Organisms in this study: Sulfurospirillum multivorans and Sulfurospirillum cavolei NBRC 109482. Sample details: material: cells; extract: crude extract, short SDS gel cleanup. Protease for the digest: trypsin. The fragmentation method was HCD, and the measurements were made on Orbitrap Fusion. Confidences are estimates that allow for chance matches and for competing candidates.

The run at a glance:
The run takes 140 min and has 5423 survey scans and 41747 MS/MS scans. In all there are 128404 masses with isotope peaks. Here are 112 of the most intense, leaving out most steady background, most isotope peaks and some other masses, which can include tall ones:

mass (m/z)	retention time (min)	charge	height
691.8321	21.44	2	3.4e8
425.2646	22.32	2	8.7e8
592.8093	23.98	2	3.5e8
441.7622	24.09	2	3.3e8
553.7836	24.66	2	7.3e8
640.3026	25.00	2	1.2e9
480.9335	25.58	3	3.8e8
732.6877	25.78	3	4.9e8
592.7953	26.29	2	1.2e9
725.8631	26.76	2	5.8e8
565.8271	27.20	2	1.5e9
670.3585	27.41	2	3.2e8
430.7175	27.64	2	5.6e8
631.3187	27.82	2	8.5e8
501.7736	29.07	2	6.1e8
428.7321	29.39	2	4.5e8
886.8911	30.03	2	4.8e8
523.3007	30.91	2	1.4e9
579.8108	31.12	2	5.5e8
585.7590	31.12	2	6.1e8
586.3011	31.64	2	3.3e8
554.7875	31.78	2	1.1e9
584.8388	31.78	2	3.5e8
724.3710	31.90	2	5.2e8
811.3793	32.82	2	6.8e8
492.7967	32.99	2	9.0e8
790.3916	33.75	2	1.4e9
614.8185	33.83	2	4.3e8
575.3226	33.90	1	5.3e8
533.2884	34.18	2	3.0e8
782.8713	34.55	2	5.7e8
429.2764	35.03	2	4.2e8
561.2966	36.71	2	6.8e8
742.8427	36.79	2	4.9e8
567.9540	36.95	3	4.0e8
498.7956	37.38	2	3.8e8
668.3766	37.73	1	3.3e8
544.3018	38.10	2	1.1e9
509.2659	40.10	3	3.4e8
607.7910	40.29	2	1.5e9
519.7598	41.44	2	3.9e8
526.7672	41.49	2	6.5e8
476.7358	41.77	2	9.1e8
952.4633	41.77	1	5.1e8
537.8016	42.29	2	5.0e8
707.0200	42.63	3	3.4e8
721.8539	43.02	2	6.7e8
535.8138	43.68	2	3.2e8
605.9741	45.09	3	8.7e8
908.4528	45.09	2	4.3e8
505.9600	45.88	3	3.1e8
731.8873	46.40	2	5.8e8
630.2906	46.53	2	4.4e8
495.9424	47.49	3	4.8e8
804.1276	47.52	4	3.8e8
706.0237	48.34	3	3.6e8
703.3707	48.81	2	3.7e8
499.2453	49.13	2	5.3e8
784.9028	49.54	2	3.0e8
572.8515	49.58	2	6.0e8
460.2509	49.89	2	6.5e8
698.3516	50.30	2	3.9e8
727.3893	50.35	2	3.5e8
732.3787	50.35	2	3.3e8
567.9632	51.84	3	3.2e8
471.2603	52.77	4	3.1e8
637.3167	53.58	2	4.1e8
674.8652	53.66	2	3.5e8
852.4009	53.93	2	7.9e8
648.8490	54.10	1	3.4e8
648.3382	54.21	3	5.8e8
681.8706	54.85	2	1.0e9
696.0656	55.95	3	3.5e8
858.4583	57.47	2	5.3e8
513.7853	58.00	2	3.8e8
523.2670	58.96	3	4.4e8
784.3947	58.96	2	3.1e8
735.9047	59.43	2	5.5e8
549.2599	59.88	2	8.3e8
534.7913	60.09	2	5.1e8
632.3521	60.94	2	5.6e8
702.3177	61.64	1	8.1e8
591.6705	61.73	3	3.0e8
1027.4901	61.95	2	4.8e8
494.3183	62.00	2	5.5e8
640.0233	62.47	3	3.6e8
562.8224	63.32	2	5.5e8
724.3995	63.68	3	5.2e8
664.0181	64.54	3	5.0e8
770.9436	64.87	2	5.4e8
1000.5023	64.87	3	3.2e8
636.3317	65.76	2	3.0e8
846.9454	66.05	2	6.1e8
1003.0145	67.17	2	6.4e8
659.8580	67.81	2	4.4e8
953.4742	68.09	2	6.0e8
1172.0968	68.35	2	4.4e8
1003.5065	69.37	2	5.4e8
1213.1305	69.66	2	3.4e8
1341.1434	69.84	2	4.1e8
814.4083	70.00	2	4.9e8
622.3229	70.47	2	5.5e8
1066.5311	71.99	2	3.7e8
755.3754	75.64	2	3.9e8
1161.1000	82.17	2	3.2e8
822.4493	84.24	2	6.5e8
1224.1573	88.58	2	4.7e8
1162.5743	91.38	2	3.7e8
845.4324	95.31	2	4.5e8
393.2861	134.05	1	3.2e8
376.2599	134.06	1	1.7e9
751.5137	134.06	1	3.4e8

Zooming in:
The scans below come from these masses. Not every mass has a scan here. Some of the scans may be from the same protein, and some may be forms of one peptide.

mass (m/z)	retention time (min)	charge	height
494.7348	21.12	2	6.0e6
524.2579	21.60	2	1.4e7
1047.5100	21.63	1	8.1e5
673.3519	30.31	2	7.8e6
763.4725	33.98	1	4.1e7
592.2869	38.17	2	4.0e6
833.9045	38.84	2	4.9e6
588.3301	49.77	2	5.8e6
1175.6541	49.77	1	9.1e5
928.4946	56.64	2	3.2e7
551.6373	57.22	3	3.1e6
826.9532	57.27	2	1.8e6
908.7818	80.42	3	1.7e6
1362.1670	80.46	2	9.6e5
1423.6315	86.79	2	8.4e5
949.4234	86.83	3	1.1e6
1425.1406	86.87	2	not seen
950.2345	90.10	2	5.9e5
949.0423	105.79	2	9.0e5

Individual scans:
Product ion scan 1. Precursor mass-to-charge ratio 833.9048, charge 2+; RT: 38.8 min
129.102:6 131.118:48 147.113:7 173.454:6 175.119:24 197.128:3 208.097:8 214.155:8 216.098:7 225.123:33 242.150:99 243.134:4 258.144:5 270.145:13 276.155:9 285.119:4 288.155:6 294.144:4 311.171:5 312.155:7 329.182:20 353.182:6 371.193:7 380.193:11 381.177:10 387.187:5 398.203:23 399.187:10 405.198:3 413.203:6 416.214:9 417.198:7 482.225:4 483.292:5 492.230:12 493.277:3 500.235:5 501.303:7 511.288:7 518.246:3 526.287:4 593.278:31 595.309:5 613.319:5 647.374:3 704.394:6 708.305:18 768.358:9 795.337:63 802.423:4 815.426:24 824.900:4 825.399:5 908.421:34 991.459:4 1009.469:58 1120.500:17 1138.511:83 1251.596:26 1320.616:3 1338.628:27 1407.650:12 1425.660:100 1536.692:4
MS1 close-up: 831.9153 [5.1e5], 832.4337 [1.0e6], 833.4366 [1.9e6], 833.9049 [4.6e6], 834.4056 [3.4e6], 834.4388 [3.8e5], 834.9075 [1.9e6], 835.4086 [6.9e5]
Assignment: LQSSIETLSDTSEEK [near certain, 99%]
From: Methyl-accepting chemotaxis protein (SMUL_2844, A0AA86AQW1)
Annotated peaks: y1 147.113 | y2 276.155 | y3 405.198 | y4 492.230 | y5 593.278 | y6 708.305 | y7 795.337 | y8 908.421 | y9 1009.469 | y10 1138.511 | y11 1251.596 | y12 1338.628 | y13 1425.660 | b2 242.150 | b3 329.182 | b4 416.214 | y1-H2O 129.102 | y2-H2O 258.144 | y3-H2O 387.187 | y9-H2O 991.459 | y10-H2O 1120.500 | y12-H2O 1320.616 | y13-H2O 1407.650 | y14-NH3 1536.692 | y14-H2O^2 768.358 | b2-NH3 225.123 | b3-H2O 311.171 | b3-NH3 312.155 | b4-H2O 398.203 | b4-NH3 399.187 | b5-H2O 511.288 | a2 214.155 | precursor-H2O^2 824.900 | precursor-NH3^2 825.399 | internal QS 216.098 | internal IE 243.134 | internal SSI-H2O 270.145 | internal SSI 288.155 | internal SSIE 417.198

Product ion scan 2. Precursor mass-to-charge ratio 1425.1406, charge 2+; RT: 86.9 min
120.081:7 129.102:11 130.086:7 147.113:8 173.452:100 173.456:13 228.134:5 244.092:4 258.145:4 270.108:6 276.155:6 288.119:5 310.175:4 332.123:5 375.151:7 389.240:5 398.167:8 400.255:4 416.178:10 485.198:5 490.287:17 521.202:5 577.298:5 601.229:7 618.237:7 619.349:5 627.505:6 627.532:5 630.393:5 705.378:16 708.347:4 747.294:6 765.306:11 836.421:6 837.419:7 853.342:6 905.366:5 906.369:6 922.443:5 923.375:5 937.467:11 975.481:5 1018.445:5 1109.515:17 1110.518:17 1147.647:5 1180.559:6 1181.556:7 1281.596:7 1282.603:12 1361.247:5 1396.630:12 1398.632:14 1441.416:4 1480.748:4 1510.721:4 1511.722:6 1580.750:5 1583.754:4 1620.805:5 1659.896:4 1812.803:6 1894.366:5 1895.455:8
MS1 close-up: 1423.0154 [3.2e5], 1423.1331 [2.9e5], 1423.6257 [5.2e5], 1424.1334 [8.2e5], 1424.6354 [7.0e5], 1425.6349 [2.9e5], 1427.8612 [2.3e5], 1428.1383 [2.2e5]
Assignment: GADTASDFSALDDALDTAGDTMSQTLEK selected as M+3 [near certain, 99%]
From: Methyl-accepting chemotaxis protein (SMUL_2844, A0AA86AQW1)
Annotated peaks: y1 147.113 | y2 276.155 | y3 389.240 | y4 490.287 | y6 705.378 | y7 836.421 | y8 937.467 | y10 1109.515 | y11 1180.559 | y12 1281.596 | y13 1396.630 | y15 1580.750 | b3 244.092 | b5 416.178 | b7 618.237 | b8 765.306 | b10 923.375 | y1-H2O 129.102 | y1-NH3 130.086 | y2-H2O 258.145 | b5-H2O 398.167 | b6-H2O 485.198 | b8-H2O 747.294 | b10-H2O 905.366 | b11-H2O 1018.445 | internal ADT-H2O 270.108 | internal ADT 288.119 | internal DTAS 375.151 | imm F 120.081 | y7 13C 837.419 | b10-H2O 13C 906.369 | y10 13C 1110.518 | y11 13C 1181.556 | y12 13C 1282.603

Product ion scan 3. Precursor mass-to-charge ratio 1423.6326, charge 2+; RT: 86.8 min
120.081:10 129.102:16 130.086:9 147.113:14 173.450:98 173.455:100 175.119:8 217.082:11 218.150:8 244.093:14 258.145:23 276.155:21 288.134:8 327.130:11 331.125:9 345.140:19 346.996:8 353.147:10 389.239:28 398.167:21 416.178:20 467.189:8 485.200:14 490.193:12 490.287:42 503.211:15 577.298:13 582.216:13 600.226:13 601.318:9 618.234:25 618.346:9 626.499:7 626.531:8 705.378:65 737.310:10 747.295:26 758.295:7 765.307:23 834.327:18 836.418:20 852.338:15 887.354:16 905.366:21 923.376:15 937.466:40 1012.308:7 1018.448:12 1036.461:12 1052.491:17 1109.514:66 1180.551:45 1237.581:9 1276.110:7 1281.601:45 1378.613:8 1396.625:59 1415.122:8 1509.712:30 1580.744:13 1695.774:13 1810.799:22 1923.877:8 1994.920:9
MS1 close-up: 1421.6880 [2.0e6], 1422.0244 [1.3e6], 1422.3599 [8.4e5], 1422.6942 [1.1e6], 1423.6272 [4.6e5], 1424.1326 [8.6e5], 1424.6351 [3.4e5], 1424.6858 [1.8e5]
Assignment: GADTASDFSALDDALDTAGDTMSQTLEK [near certain, 99%]
From: Methyl-accepting chemotaxis protein (SMUL_2844, A0AA86AQW1)
Annotated peaks: y1 147.113 | y2 276.155 | y3 389.239 | y4 490.287 | y5 618.346 | y6 705.378 | y7 836.418 | y8 937.466 | y9 1052.491 | y10 1109.514 | y11 1180.551 | y12 1281.601 | y13 1396.625 | y14 1509.712 | y15 1580.744 | y16 1695.774 | y17 1810.799 | y18 1923.877 | y19 1994.920 | b3 244.093 | b4 345.140 | b5 416.178 | b6 503.211 | b7 618.234 | b8 765.307 | b9 852.338 | b10 923.376 | b11 1036.461 | y1-H2O 129.102 | y1-NH3 130.086 | y2-H2O 258.145 | y5-NH3 601.318 | y13-H2O 1378.613 | b4-H2O 327.130 | b5-H2O 398.167 | b6-H2O 485.200 | b7-H2O 600.226 | b8-H2O 747.295 | b9-H2O 834.327 | b10-H2O 905.366 | b11-H2O 1018.448 | a8 737.310 | precursor-NH3^2 1415.122 | internal DT 217.082 | imm F 120.081

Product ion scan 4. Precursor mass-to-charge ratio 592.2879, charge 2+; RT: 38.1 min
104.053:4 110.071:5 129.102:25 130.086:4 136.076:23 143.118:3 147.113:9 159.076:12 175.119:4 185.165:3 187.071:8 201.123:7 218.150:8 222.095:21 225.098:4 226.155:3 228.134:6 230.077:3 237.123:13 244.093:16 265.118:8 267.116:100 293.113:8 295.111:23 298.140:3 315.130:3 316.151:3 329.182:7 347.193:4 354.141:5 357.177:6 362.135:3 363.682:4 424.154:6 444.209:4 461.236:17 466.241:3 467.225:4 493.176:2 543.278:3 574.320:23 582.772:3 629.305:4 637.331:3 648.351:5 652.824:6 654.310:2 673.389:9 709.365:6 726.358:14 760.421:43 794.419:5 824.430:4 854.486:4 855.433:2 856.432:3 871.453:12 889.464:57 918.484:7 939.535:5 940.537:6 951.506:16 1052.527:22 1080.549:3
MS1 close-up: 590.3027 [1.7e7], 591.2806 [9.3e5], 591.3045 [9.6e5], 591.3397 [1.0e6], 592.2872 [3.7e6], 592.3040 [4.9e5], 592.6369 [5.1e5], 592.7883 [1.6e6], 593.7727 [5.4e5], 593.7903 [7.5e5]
Assignment: MYESVLNEAK [near certain, 99%]
From: Methyl-accepting chemotaxis protein (SMUL_2844, A0AA86AQW1)
Annotated peaks: y1 147.113 | y2 218.150 | y3 347.193 | y4 461.236 | y5 574.320 | y6 673.389 | y7 760.421 | y8 889.464 | y9 1052.527 | b2 295.111 | b3 424.154 | y1-H2O 129.102 | y1-NH3 130.086 | y2-NH3 201.123 | y3-H2O 329.182 | y4-NH3 444.209 | y8-H2O 871.453 | b4-H2O 493.176 | a2 267.116 | internal LN 228.134 | internal NE 244.093 | internal YE-CO 265.118 | internal YE 293.113 | internal ESV-H2O 298.140 | internal NEA 315.130 | internal ESV 316.151 | internal LNE 357.177 | imm M 104.053 | imm Y 136.076

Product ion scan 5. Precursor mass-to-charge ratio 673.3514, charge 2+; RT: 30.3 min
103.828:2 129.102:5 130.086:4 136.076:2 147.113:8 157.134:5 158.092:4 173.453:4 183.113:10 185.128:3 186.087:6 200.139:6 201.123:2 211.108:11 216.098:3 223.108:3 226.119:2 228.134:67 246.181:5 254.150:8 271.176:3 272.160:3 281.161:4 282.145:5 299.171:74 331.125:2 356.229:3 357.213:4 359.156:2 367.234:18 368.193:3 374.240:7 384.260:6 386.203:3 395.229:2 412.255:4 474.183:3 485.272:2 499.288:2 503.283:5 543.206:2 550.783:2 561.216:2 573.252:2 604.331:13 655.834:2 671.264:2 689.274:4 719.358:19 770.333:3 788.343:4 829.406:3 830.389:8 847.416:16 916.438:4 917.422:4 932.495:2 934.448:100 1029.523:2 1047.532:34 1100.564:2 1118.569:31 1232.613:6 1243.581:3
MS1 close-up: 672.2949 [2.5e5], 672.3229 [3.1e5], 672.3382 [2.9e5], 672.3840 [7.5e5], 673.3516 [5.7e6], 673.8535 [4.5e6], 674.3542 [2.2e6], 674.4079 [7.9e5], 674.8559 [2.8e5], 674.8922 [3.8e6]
Assignment: LNALSQDTEQVK [near certain, 99%]
From: Methyl-accepting chemotaxis protein (SMUL_2844, A0AA86AQW1)
Annotated peaks: y1 147.113 | y2 246.181 | y3 374.240 | y4 503.283 | y5 604.331 | y6 719.358 | y7 847.416 | y8 934.448 | y9 1047.532 | y10 1118.569 | y11 1232.613 | b2 228.134 | b3 299.171 | b4 412.255 | b5 499.288 | y1-H2O 129.102 | y1-NH3 130.086 | y3-H2O 356.229 | y3-NH3 357.213 | y4-H2O 485.272 | y7-H2O 829.406 | y7-NH3 830.389 | y8-H2O 916.438 | y8-NH3 917.422 | y9-H2O 1029.523 | y10-H2O 1100.564 | y10-H2O^2 550.783 | b2-NH3 211.108 | b3-H2O 281.161 | b3-NH3 282.145 | b4-NH3 395.229 | a2 200.139 | a3 271.176 | a4 384.260 | internal AL-CO 157.134 | internal NA-CO 158.092 | internal LS-H2O 183.113 | internal AL 185.128 | internal NA 186.087 | internal LS 201.123 | internal SQ 216.098 | internal ALS-H2O 254.150 | internal ALS 272.160 | internal SQD 331.125 | internal TEQ 359.156 | internal NALS 386.203 | internal QDTE 474.183

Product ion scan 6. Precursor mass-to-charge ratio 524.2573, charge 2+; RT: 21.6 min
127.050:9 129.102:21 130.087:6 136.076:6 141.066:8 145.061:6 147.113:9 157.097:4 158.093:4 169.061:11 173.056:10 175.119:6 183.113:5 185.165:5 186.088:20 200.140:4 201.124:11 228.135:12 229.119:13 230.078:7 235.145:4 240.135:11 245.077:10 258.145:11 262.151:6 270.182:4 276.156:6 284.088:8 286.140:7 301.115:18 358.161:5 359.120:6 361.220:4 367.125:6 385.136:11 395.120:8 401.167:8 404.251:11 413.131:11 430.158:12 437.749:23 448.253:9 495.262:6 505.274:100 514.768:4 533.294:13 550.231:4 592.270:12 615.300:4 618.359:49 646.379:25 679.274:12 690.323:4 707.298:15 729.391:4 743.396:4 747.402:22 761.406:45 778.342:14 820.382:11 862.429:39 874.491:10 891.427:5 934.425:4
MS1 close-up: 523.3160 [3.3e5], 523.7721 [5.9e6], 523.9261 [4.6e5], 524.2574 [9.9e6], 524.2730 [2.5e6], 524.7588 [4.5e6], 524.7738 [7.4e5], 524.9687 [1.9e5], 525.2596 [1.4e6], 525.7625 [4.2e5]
Assignment: ANDEIGSVSR [near certain, 99%]
From: Methyl-accepting chemotaxis protein (SMUL_2844, A0AA86AQW1)
Annotated peaks: y1 175.119 | y2 262.151 | y3 361.220 | y4 448.253 | y5 505.274 | y6 618.359 | y7 747.402 | y8 862.429 | b2 186.088 | b3 301.115 | b4 430.158 | y7-H2O 729.391 | b2-NH3 169.061 | b3-NH3 284.088 | b4-NH3 413.131 | a2 158.093 | internal GS-H2O 127.050 | internal GS 145.061 | internal ND 230.078 | internal IGS-H2O 240.135 | internal DE 245.077 | internal IGS 258.145 | internal DEI 358.161 | internal NDE 359.120

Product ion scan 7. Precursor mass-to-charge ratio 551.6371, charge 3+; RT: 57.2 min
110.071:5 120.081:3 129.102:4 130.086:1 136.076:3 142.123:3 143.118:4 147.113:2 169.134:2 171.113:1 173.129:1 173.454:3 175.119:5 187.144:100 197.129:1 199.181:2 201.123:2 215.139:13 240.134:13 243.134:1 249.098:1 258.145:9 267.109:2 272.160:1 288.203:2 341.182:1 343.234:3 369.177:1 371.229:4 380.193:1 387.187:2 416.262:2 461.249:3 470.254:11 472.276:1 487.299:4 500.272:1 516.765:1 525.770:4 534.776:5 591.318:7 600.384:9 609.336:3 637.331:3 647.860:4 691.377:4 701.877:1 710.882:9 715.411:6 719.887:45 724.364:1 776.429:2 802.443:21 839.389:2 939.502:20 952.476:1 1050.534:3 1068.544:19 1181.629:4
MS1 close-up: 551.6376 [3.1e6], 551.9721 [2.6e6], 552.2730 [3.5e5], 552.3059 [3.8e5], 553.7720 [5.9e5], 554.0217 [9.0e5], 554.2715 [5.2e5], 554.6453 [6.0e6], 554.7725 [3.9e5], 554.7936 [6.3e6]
Assignment: TIGSLIEHSDLAQLR [near certain, 99%]
From: Methyl-accepting chemotaxis protein (SMUL_2844, A0AA86AQW1)
Annotated peaks: y1 175.119 | y2 288.203 | y3 416.262 | y4 487.299 | y5 600.384 | y6 715.411 | y7 802.443 | y8 939.502 | y8^2 470.254 | y9 1068.544 | y9^2 534.776 | y10 1181.629 | y10^2 591.318 | y11^2 647.860 | y12^2 691.377 | y13^2 719.887 | y14^2 776.429 | b2 215.139 | b3 272.160 | b5 472.276 | y8-H2O^2 461.249 | y9-H2O 1050.534 | y9-H2O^2 525.770 | y13-H2O^2 710.882 | b2-H2O 197.129 | b4-H2O 341.182 | a2 187.144 | internal IG-CO 143.118 | internal IG 171.113 | internal SL-CO 173.129 | internal SL 201.123 | internal IGS-H2O 240.134 | internal IE 243.134 | internal EH-H2O 249.098 | internal IGS 258.145 | internal EH 267.109 | internal IGSL 371.229 | internal IEH 380.193 | internal SDLA 387.187 | imm H 110.071

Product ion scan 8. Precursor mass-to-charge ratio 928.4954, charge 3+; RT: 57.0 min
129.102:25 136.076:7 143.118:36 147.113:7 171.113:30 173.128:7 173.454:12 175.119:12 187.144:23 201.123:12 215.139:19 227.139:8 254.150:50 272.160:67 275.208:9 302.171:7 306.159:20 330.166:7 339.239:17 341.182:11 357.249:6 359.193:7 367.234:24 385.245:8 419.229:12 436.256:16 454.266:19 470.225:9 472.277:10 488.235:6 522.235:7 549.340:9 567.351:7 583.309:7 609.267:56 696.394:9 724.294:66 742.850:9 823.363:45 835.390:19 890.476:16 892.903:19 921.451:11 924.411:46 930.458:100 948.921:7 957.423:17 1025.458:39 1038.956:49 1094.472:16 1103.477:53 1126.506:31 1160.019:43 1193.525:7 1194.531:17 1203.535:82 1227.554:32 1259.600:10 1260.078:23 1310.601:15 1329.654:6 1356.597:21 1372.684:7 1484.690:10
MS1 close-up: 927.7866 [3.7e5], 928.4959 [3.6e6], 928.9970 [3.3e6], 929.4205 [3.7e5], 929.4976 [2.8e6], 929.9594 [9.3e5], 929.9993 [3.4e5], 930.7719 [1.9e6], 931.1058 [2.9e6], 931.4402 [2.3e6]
Assignment: TIGSLIEHSDLAQLRNNQLM[+15.9949]DIQR selected as M+2 [toss-up, 50%]
From: Methyl-accepting chemotaxis protein (SMUL_2844, A0AA86AQW1), if the peptide is right
Annotated peaks: y1 175.119 | b2 215.139 | b3 272.160 | b4 359.193 | b5 472.277 | b3-H2O 254.150 | b4-H2O 341.182 | b5-H2O 454.266 | b6-H2O 567.351 | b7-H2O 696.394 | a2 187.144

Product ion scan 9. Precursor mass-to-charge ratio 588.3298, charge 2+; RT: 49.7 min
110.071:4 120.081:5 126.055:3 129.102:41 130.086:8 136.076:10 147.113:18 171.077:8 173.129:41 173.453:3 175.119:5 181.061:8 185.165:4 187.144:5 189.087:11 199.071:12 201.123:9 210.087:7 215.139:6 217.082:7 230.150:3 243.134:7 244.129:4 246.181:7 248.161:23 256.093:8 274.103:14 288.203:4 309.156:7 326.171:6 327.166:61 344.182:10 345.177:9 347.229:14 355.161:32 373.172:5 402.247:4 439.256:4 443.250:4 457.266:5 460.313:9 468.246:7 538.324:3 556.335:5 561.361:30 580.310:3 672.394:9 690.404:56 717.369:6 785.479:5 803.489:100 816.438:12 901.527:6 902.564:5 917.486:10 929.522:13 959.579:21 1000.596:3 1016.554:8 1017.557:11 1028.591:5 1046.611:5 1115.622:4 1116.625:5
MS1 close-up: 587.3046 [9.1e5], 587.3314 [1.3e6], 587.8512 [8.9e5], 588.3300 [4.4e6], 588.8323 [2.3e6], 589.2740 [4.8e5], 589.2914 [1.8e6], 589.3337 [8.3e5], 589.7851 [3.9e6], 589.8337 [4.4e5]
Assignment: ESGVLETLVTK [near certain, 99%]
From: Methyl-accepting chemotaxis protein (SMUL_2844, A0AA86AQW1)
Annotated peaks: y1 147.113 | y2 248.161 | y3 347.229 | y4 460.313 | y5 561.361 | y6 690.404 | y7 803.489 | y7^2 402.247 | y8 902.564 | y9 959.579 | y10 1046.611 | b2 217.082 | b3 274.103 | b4 373.172 | y1-H2O 129.102 | y1-NH3 130.086 | y2-H2O 230.150 | y6-H2O 672.394 | y7-H2O 785.479 | y10-H2O 1028.591 | b2-H2O 199.071 | b3-H2O 256.093 | b4-H2O 355.161 | b5-H2O 468.246 | a2 189.087 | a4 345.177 | internal VT-CO 173.129 | internal TL-CO 187.144 | internal VT 201.123 | internal TL 215.139 | internal LE 243.134 | internal SGV 244.129 | internal LET-H2O 326.171 | internal LET 344.182 | internal VLET 443.250 | internal LETL 457.266

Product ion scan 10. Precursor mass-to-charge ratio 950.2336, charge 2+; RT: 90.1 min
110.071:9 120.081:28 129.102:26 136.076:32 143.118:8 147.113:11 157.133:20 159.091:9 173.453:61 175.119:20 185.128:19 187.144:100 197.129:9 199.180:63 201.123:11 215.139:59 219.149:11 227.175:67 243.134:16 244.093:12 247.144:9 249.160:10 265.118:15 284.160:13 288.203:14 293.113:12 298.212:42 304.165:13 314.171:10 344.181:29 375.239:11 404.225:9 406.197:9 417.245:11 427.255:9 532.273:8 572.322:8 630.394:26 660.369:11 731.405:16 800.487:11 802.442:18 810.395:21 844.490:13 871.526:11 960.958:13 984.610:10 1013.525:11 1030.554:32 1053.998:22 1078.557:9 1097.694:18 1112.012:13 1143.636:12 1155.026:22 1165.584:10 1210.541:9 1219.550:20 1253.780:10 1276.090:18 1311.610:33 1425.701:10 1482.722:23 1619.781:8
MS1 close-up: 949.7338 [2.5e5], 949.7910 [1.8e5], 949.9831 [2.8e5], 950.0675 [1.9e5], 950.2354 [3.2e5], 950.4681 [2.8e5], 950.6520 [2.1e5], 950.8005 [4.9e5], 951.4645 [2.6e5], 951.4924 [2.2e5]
Assignment: unassigned
Part of the spectrum fits: ILALESDWSVDHGPYSEFGDLLTQR, charge 3, m/z 950.13; its peaks: y1 175.119 | b2 227.175 | b3 298.212 | y3 404.225 | y5 630.394 | y7 802.442 | y9 1078.557 | y10 1165.584 | y12 1425.701 | y13 1482.722 | y14 1619.781

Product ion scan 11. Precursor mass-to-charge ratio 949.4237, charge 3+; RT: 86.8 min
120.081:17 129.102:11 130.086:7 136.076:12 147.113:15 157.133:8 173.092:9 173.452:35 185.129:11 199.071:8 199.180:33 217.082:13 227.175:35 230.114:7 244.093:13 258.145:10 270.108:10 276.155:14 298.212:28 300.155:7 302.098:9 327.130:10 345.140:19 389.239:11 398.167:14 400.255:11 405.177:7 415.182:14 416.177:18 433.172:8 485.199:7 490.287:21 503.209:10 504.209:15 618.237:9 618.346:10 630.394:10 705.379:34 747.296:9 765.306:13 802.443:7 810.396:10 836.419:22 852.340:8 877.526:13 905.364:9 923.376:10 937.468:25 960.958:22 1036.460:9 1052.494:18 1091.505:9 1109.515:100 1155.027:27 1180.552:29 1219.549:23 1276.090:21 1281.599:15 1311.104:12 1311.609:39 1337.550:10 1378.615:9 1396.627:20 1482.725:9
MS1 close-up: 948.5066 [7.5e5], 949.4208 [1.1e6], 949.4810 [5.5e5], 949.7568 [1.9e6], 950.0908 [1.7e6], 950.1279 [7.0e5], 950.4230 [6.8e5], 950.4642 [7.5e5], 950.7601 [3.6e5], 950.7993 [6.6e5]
Same neutral mass as scan 3, in a different charge state and at about the same time. Shared peaks include scan 3's y6, y7, y8, y9, y10, y11, y12 and y13.
Assignment: GADTASDFSALDDALDTAGDTMSQTLEK [near certain, 99%]
From: Methyl-accepting chemotaxis protein (SMUL_2844, A0AA86AQW1)
Annotated peaks: y1 147.113 | y2 276.155 | y3 389.239 | y4 490.287 | y5 618.346 | y6 705.379 | y7 836.419 | y8 937.468 | y9 1052.494 | y10 1109.515 | y11 1180.552 | y12 1281.599 | y13 1396.627 | b3 244.093 | b4 345.140 | b5 416.177 | b6 503.209 | b7 618.237 | b8 765.306 | b9 852.340 | b10 923.376 | b11 1036.460 | b14 1337.550 | y1-H2O 129.102 | y1-NH3 130.086 | y2-H2O 258.145 | y10-H2O 1091.505 | y13-H2O 1378.615 | b4-H2O 327.130 | b5-H2O 398.167 | b6-H2O 485.199 | b8-H2O 747.296 | b10-H2O 905.364 | internal AL-CO 157.133 | internal TA 173.092 | internal AL 185.129 | internal DT-H2O 199.071 | internal DT 217.082 | internal QT 230.114 | internal ALD 300.155 | internal DDA 302.098 | internal ALDD 415.182 | imm F 120.081

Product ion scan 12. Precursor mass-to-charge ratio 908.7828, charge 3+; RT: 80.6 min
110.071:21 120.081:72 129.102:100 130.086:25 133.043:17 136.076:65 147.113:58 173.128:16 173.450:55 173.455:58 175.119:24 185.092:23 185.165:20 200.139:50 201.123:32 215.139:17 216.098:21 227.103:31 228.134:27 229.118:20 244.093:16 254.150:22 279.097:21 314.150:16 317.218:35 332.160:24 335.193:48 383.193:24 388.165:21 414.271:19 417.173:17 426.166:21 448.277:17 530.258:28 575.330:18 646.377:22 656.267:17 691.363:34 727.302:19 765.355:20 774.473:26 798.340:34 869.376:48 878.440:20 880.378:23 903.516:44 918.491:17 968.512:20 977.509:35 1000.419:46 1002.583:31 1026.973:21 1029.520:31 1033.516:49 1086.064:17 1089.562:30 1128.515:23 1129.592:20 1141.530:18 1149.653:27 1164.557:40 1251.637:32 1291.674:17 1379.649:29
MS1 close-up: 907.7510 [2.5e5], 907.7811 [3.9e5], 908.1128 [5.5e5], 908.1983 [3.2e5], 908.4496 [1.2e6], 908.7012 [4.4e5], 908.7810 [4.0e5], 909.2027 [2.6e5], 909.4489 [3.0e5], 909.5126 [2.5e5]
Assignment: SSQNINESIATVVSQMDNINEISTK selected as M+2 [very likely, 90%]
From: Methyl-accepting chemotaxis protein (SMUL_2844, A0AA86AQW1)
Annotated peaks: y1 147.113 | y3 335.193 | y4 448.277 | y6 691.363 | y8 918.491 | y9 1033.516 | y10 1164.557 | y12 1379.649 | b4 417.173 | b5 530.258 | y1-H2O 129.102 | y1-NH3 130.086 | b11-NH3 1128.515

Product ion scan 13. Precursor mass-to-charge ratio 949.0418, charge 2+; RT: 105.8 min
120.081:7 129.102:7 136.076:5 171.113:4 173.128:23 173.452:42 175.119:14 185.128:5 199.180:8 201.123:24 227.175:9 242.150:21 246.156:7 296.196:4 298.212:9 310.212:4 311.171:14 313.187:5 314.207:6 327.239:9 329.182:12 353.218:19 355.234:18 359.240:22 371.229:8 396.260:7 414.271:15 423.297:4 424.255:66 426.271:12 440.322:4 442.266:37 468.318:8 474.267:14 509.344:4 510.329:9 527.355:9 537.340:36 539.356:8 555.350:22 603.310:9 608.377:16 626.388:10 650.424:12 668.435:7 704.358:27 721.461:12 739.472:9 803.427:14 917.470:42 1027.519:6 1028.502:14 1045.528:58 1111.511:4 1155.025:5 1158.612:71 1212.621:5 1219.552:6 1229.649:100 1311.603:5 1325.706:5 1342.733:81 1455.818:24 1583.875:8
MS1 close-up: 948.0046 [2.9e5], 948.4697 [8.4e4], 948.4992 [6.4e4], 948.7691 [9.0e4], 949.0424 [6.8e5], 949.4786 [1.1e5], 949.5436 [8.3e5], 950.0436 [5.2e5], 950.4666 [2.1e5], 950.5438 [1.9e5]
Assignment: SILGAILALQNVTEDLAR [near certain, 99%]
From: Methyl-accepting chemotaxis protein (SMUL_2844, A0AA86AQW1)
Annotated peaks: y1 175.119 | y2 246.156 | y3 359.240 | y4 474.267 | y5 603.310 | y6 704.358 | y7 803.427 | y8 917.470 | y9 1045.528 | y10 1158.612 | y11 1229.649 | y12 1342.733 | y13 1455.818 | y15 1583.875 | b2 201.123 | b3 314.207 | b4 371.229 | b5 442.266 | b6 555.350 | b7 668.435 | b8 739.472 | y9-H2O 1027.519 | y9-NH3 1028.502 | y11-NH3 1212.621 | y12-NH3 1325.706 | b3-H2O 296.196 | b4-H2O 353.218 | b5-H2O 424.255 | b6-H2O 537.340 | b7-H2O 650.424 | b8-H2O 721.461 | a2 173.128 | a5 414.271 | a6 527.355 | internal LG 171.113 | internal AI 185.128 | internal IL-CO 199.180 | internal IL 227.175 | internal LQ 242.150 | internal AIL 298.212 | internal ALQ 313.187 | internal ILGA 355.234 | internal LALQ 426.271

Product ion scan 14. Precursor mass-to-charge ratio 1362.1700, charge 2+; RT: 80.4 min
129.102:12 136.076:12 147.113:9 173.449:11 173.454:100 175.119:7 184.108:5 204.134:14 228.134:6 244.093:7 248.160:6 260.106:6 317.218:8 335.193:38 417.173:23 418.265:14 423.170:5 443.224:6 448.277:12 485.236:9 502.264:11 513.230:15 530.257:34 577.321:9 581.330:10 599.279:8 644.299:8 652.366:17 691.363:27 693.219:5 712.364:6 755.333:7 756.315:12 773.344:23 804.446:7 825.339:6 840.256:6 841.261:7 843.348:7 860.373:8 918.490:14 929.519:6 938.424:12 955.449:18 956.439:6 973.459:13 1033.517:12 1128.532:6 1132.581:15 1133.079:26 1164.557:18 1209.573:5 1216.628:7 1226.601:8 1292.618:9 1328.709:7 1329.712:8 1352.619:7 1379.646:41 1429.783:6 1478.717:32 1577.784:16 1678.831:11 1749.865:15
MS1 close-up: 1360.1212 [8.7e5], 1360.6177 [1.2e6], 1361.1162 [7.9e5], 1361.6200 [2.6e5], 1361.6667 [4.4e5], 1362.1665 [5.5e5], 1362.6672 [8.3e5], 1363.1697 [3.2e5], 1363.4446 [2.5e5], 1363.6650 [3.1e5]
Assignment: SSQNINESIATVVSQMDNINEISTK selected as M+1 [near certain, 99%]
From: Methyl-accepting chemotaxis protein (SMUL_2844, A0AA86AQW1)
Annotated peaks: y1 147.113 | y2 248.160 | y3 335.193 | y4 448.277 | y5 577.321 | y6 691.363 | y7 804.446 | y8 918.490 | y9 1033.517 | y10 1164.557 | y11 1292.618 | y12 1379.646 | y13 1478.717 | y14 1577.784 | y15 1678.831 | y16 1749.865 | b4 417.173 | b5 530.257 | b6 644.299 | b7 773.344 | b8 860.373 | b9 973.459 | y1-H2O 129.102 | b5-NH3 513.230 | b7-H2O 755.333 | b7-NH3 756.315 | b8-NH3 843.348 | b9-H2O 955.449 | b9-NH3 956.439 | b12-H2O 1226.601 | a5 502.264 | internal NI 228.134 | internal NE 244.093 | internal QM 260.106 | internal SQNI 443.224

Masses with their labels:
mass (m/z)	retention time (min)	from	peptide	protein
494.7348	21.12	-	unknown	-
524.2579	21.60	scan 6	ANDEIGSVSR	Methyl-accepting chemotaxis protein (A0AA86AQW1)
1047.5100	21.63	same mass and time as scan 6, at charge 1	ANDEIGSVSR	Methyl-accepting chemotaxis protein (A0AA86AQW1)
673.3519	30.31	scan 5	LNALSQDTEQVK	Methyl-accepting chemotaxis protein (A0AA86AQW1)
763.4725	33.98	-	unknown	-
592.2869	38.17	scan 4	MYESVLNEAK	Methyl-accepting chemotaxis protein (A0AA86AQW1)
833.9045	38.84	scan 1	LQSSIETLSDTSEEK	Methyl-accepting chemotaxis protein (A0AA86AQW1)
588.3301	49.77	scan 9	ESGVLETLVTK	Methyl-accepting chemotaxis protein (A0AA86AQW1)
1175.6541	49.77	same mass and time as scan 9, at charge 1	ESGVLETLVTK	Methyl-accepting chemotaxis protein (A0AA86AQW1)
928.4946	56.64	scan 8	TIGSLIEHSDLAQLRNNQLM[+15.9949]DIQR selected as M+2 (only a guess)	Methyl-accepting chemotaxis protein (A0AA86AQW1), if the peptide is right
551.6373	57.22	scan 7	TIGSLIEHSDLAQLR	Methyl-accepting chemotaxis protein (A0AA86AQW1)
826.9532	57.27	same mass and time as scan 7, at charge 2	TIGSLIEHSDLAQLR	Methyl-accepting chemotaxis protein (A0AA86AQW1)
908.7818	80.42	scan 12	SSQNINESIATVVSQMDNINEISTK selected as M+2	Methyl-accepting chemotaxis protein (A0AA86AQW1)
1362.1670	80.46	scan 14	SSQNINESIATVVSQMDNINEISTK selected as M+1	Methyl-accepting chemotaxis protein (A0AA86AQW1)
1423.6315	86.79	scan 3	GADTASDFSALDDALDTAGDTMSQTLEK	Methyl-accepting chemotaxis protein (A0AA86AQW1)
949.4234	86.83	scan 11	GADTASDFSALDDALDTAGDTMSQTLEK	Methyl-accepting chemotaxis protein (A0AA86AQW1)
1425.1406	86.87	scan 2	GADTASDFSALDDALDTAGDTMSQTLEK selected as M+3	Methyl-accepting chemotaxis protein (A0AA86AQW1)
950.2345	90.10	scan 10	unknown	-
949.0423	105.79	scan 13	SILGAILALQNVTEDLAR	Methyl-accepting chemotaxis protein (A0AA86AQW1)

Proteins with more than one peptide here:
- Scans 1, 2, 3, 4, 5, 6, 7, 9, 11, 12, 13 and 14: 9 peptides of Methyl-accepting chemotaxis protein (SMUL_2844, A0AA86AQW1). These scans cover residues 28-42, 92-106, 115-125, 137-174, 212-229, 242-251, 362-373 and 487-511 of its 542 residues. Scan 8 may belong here too.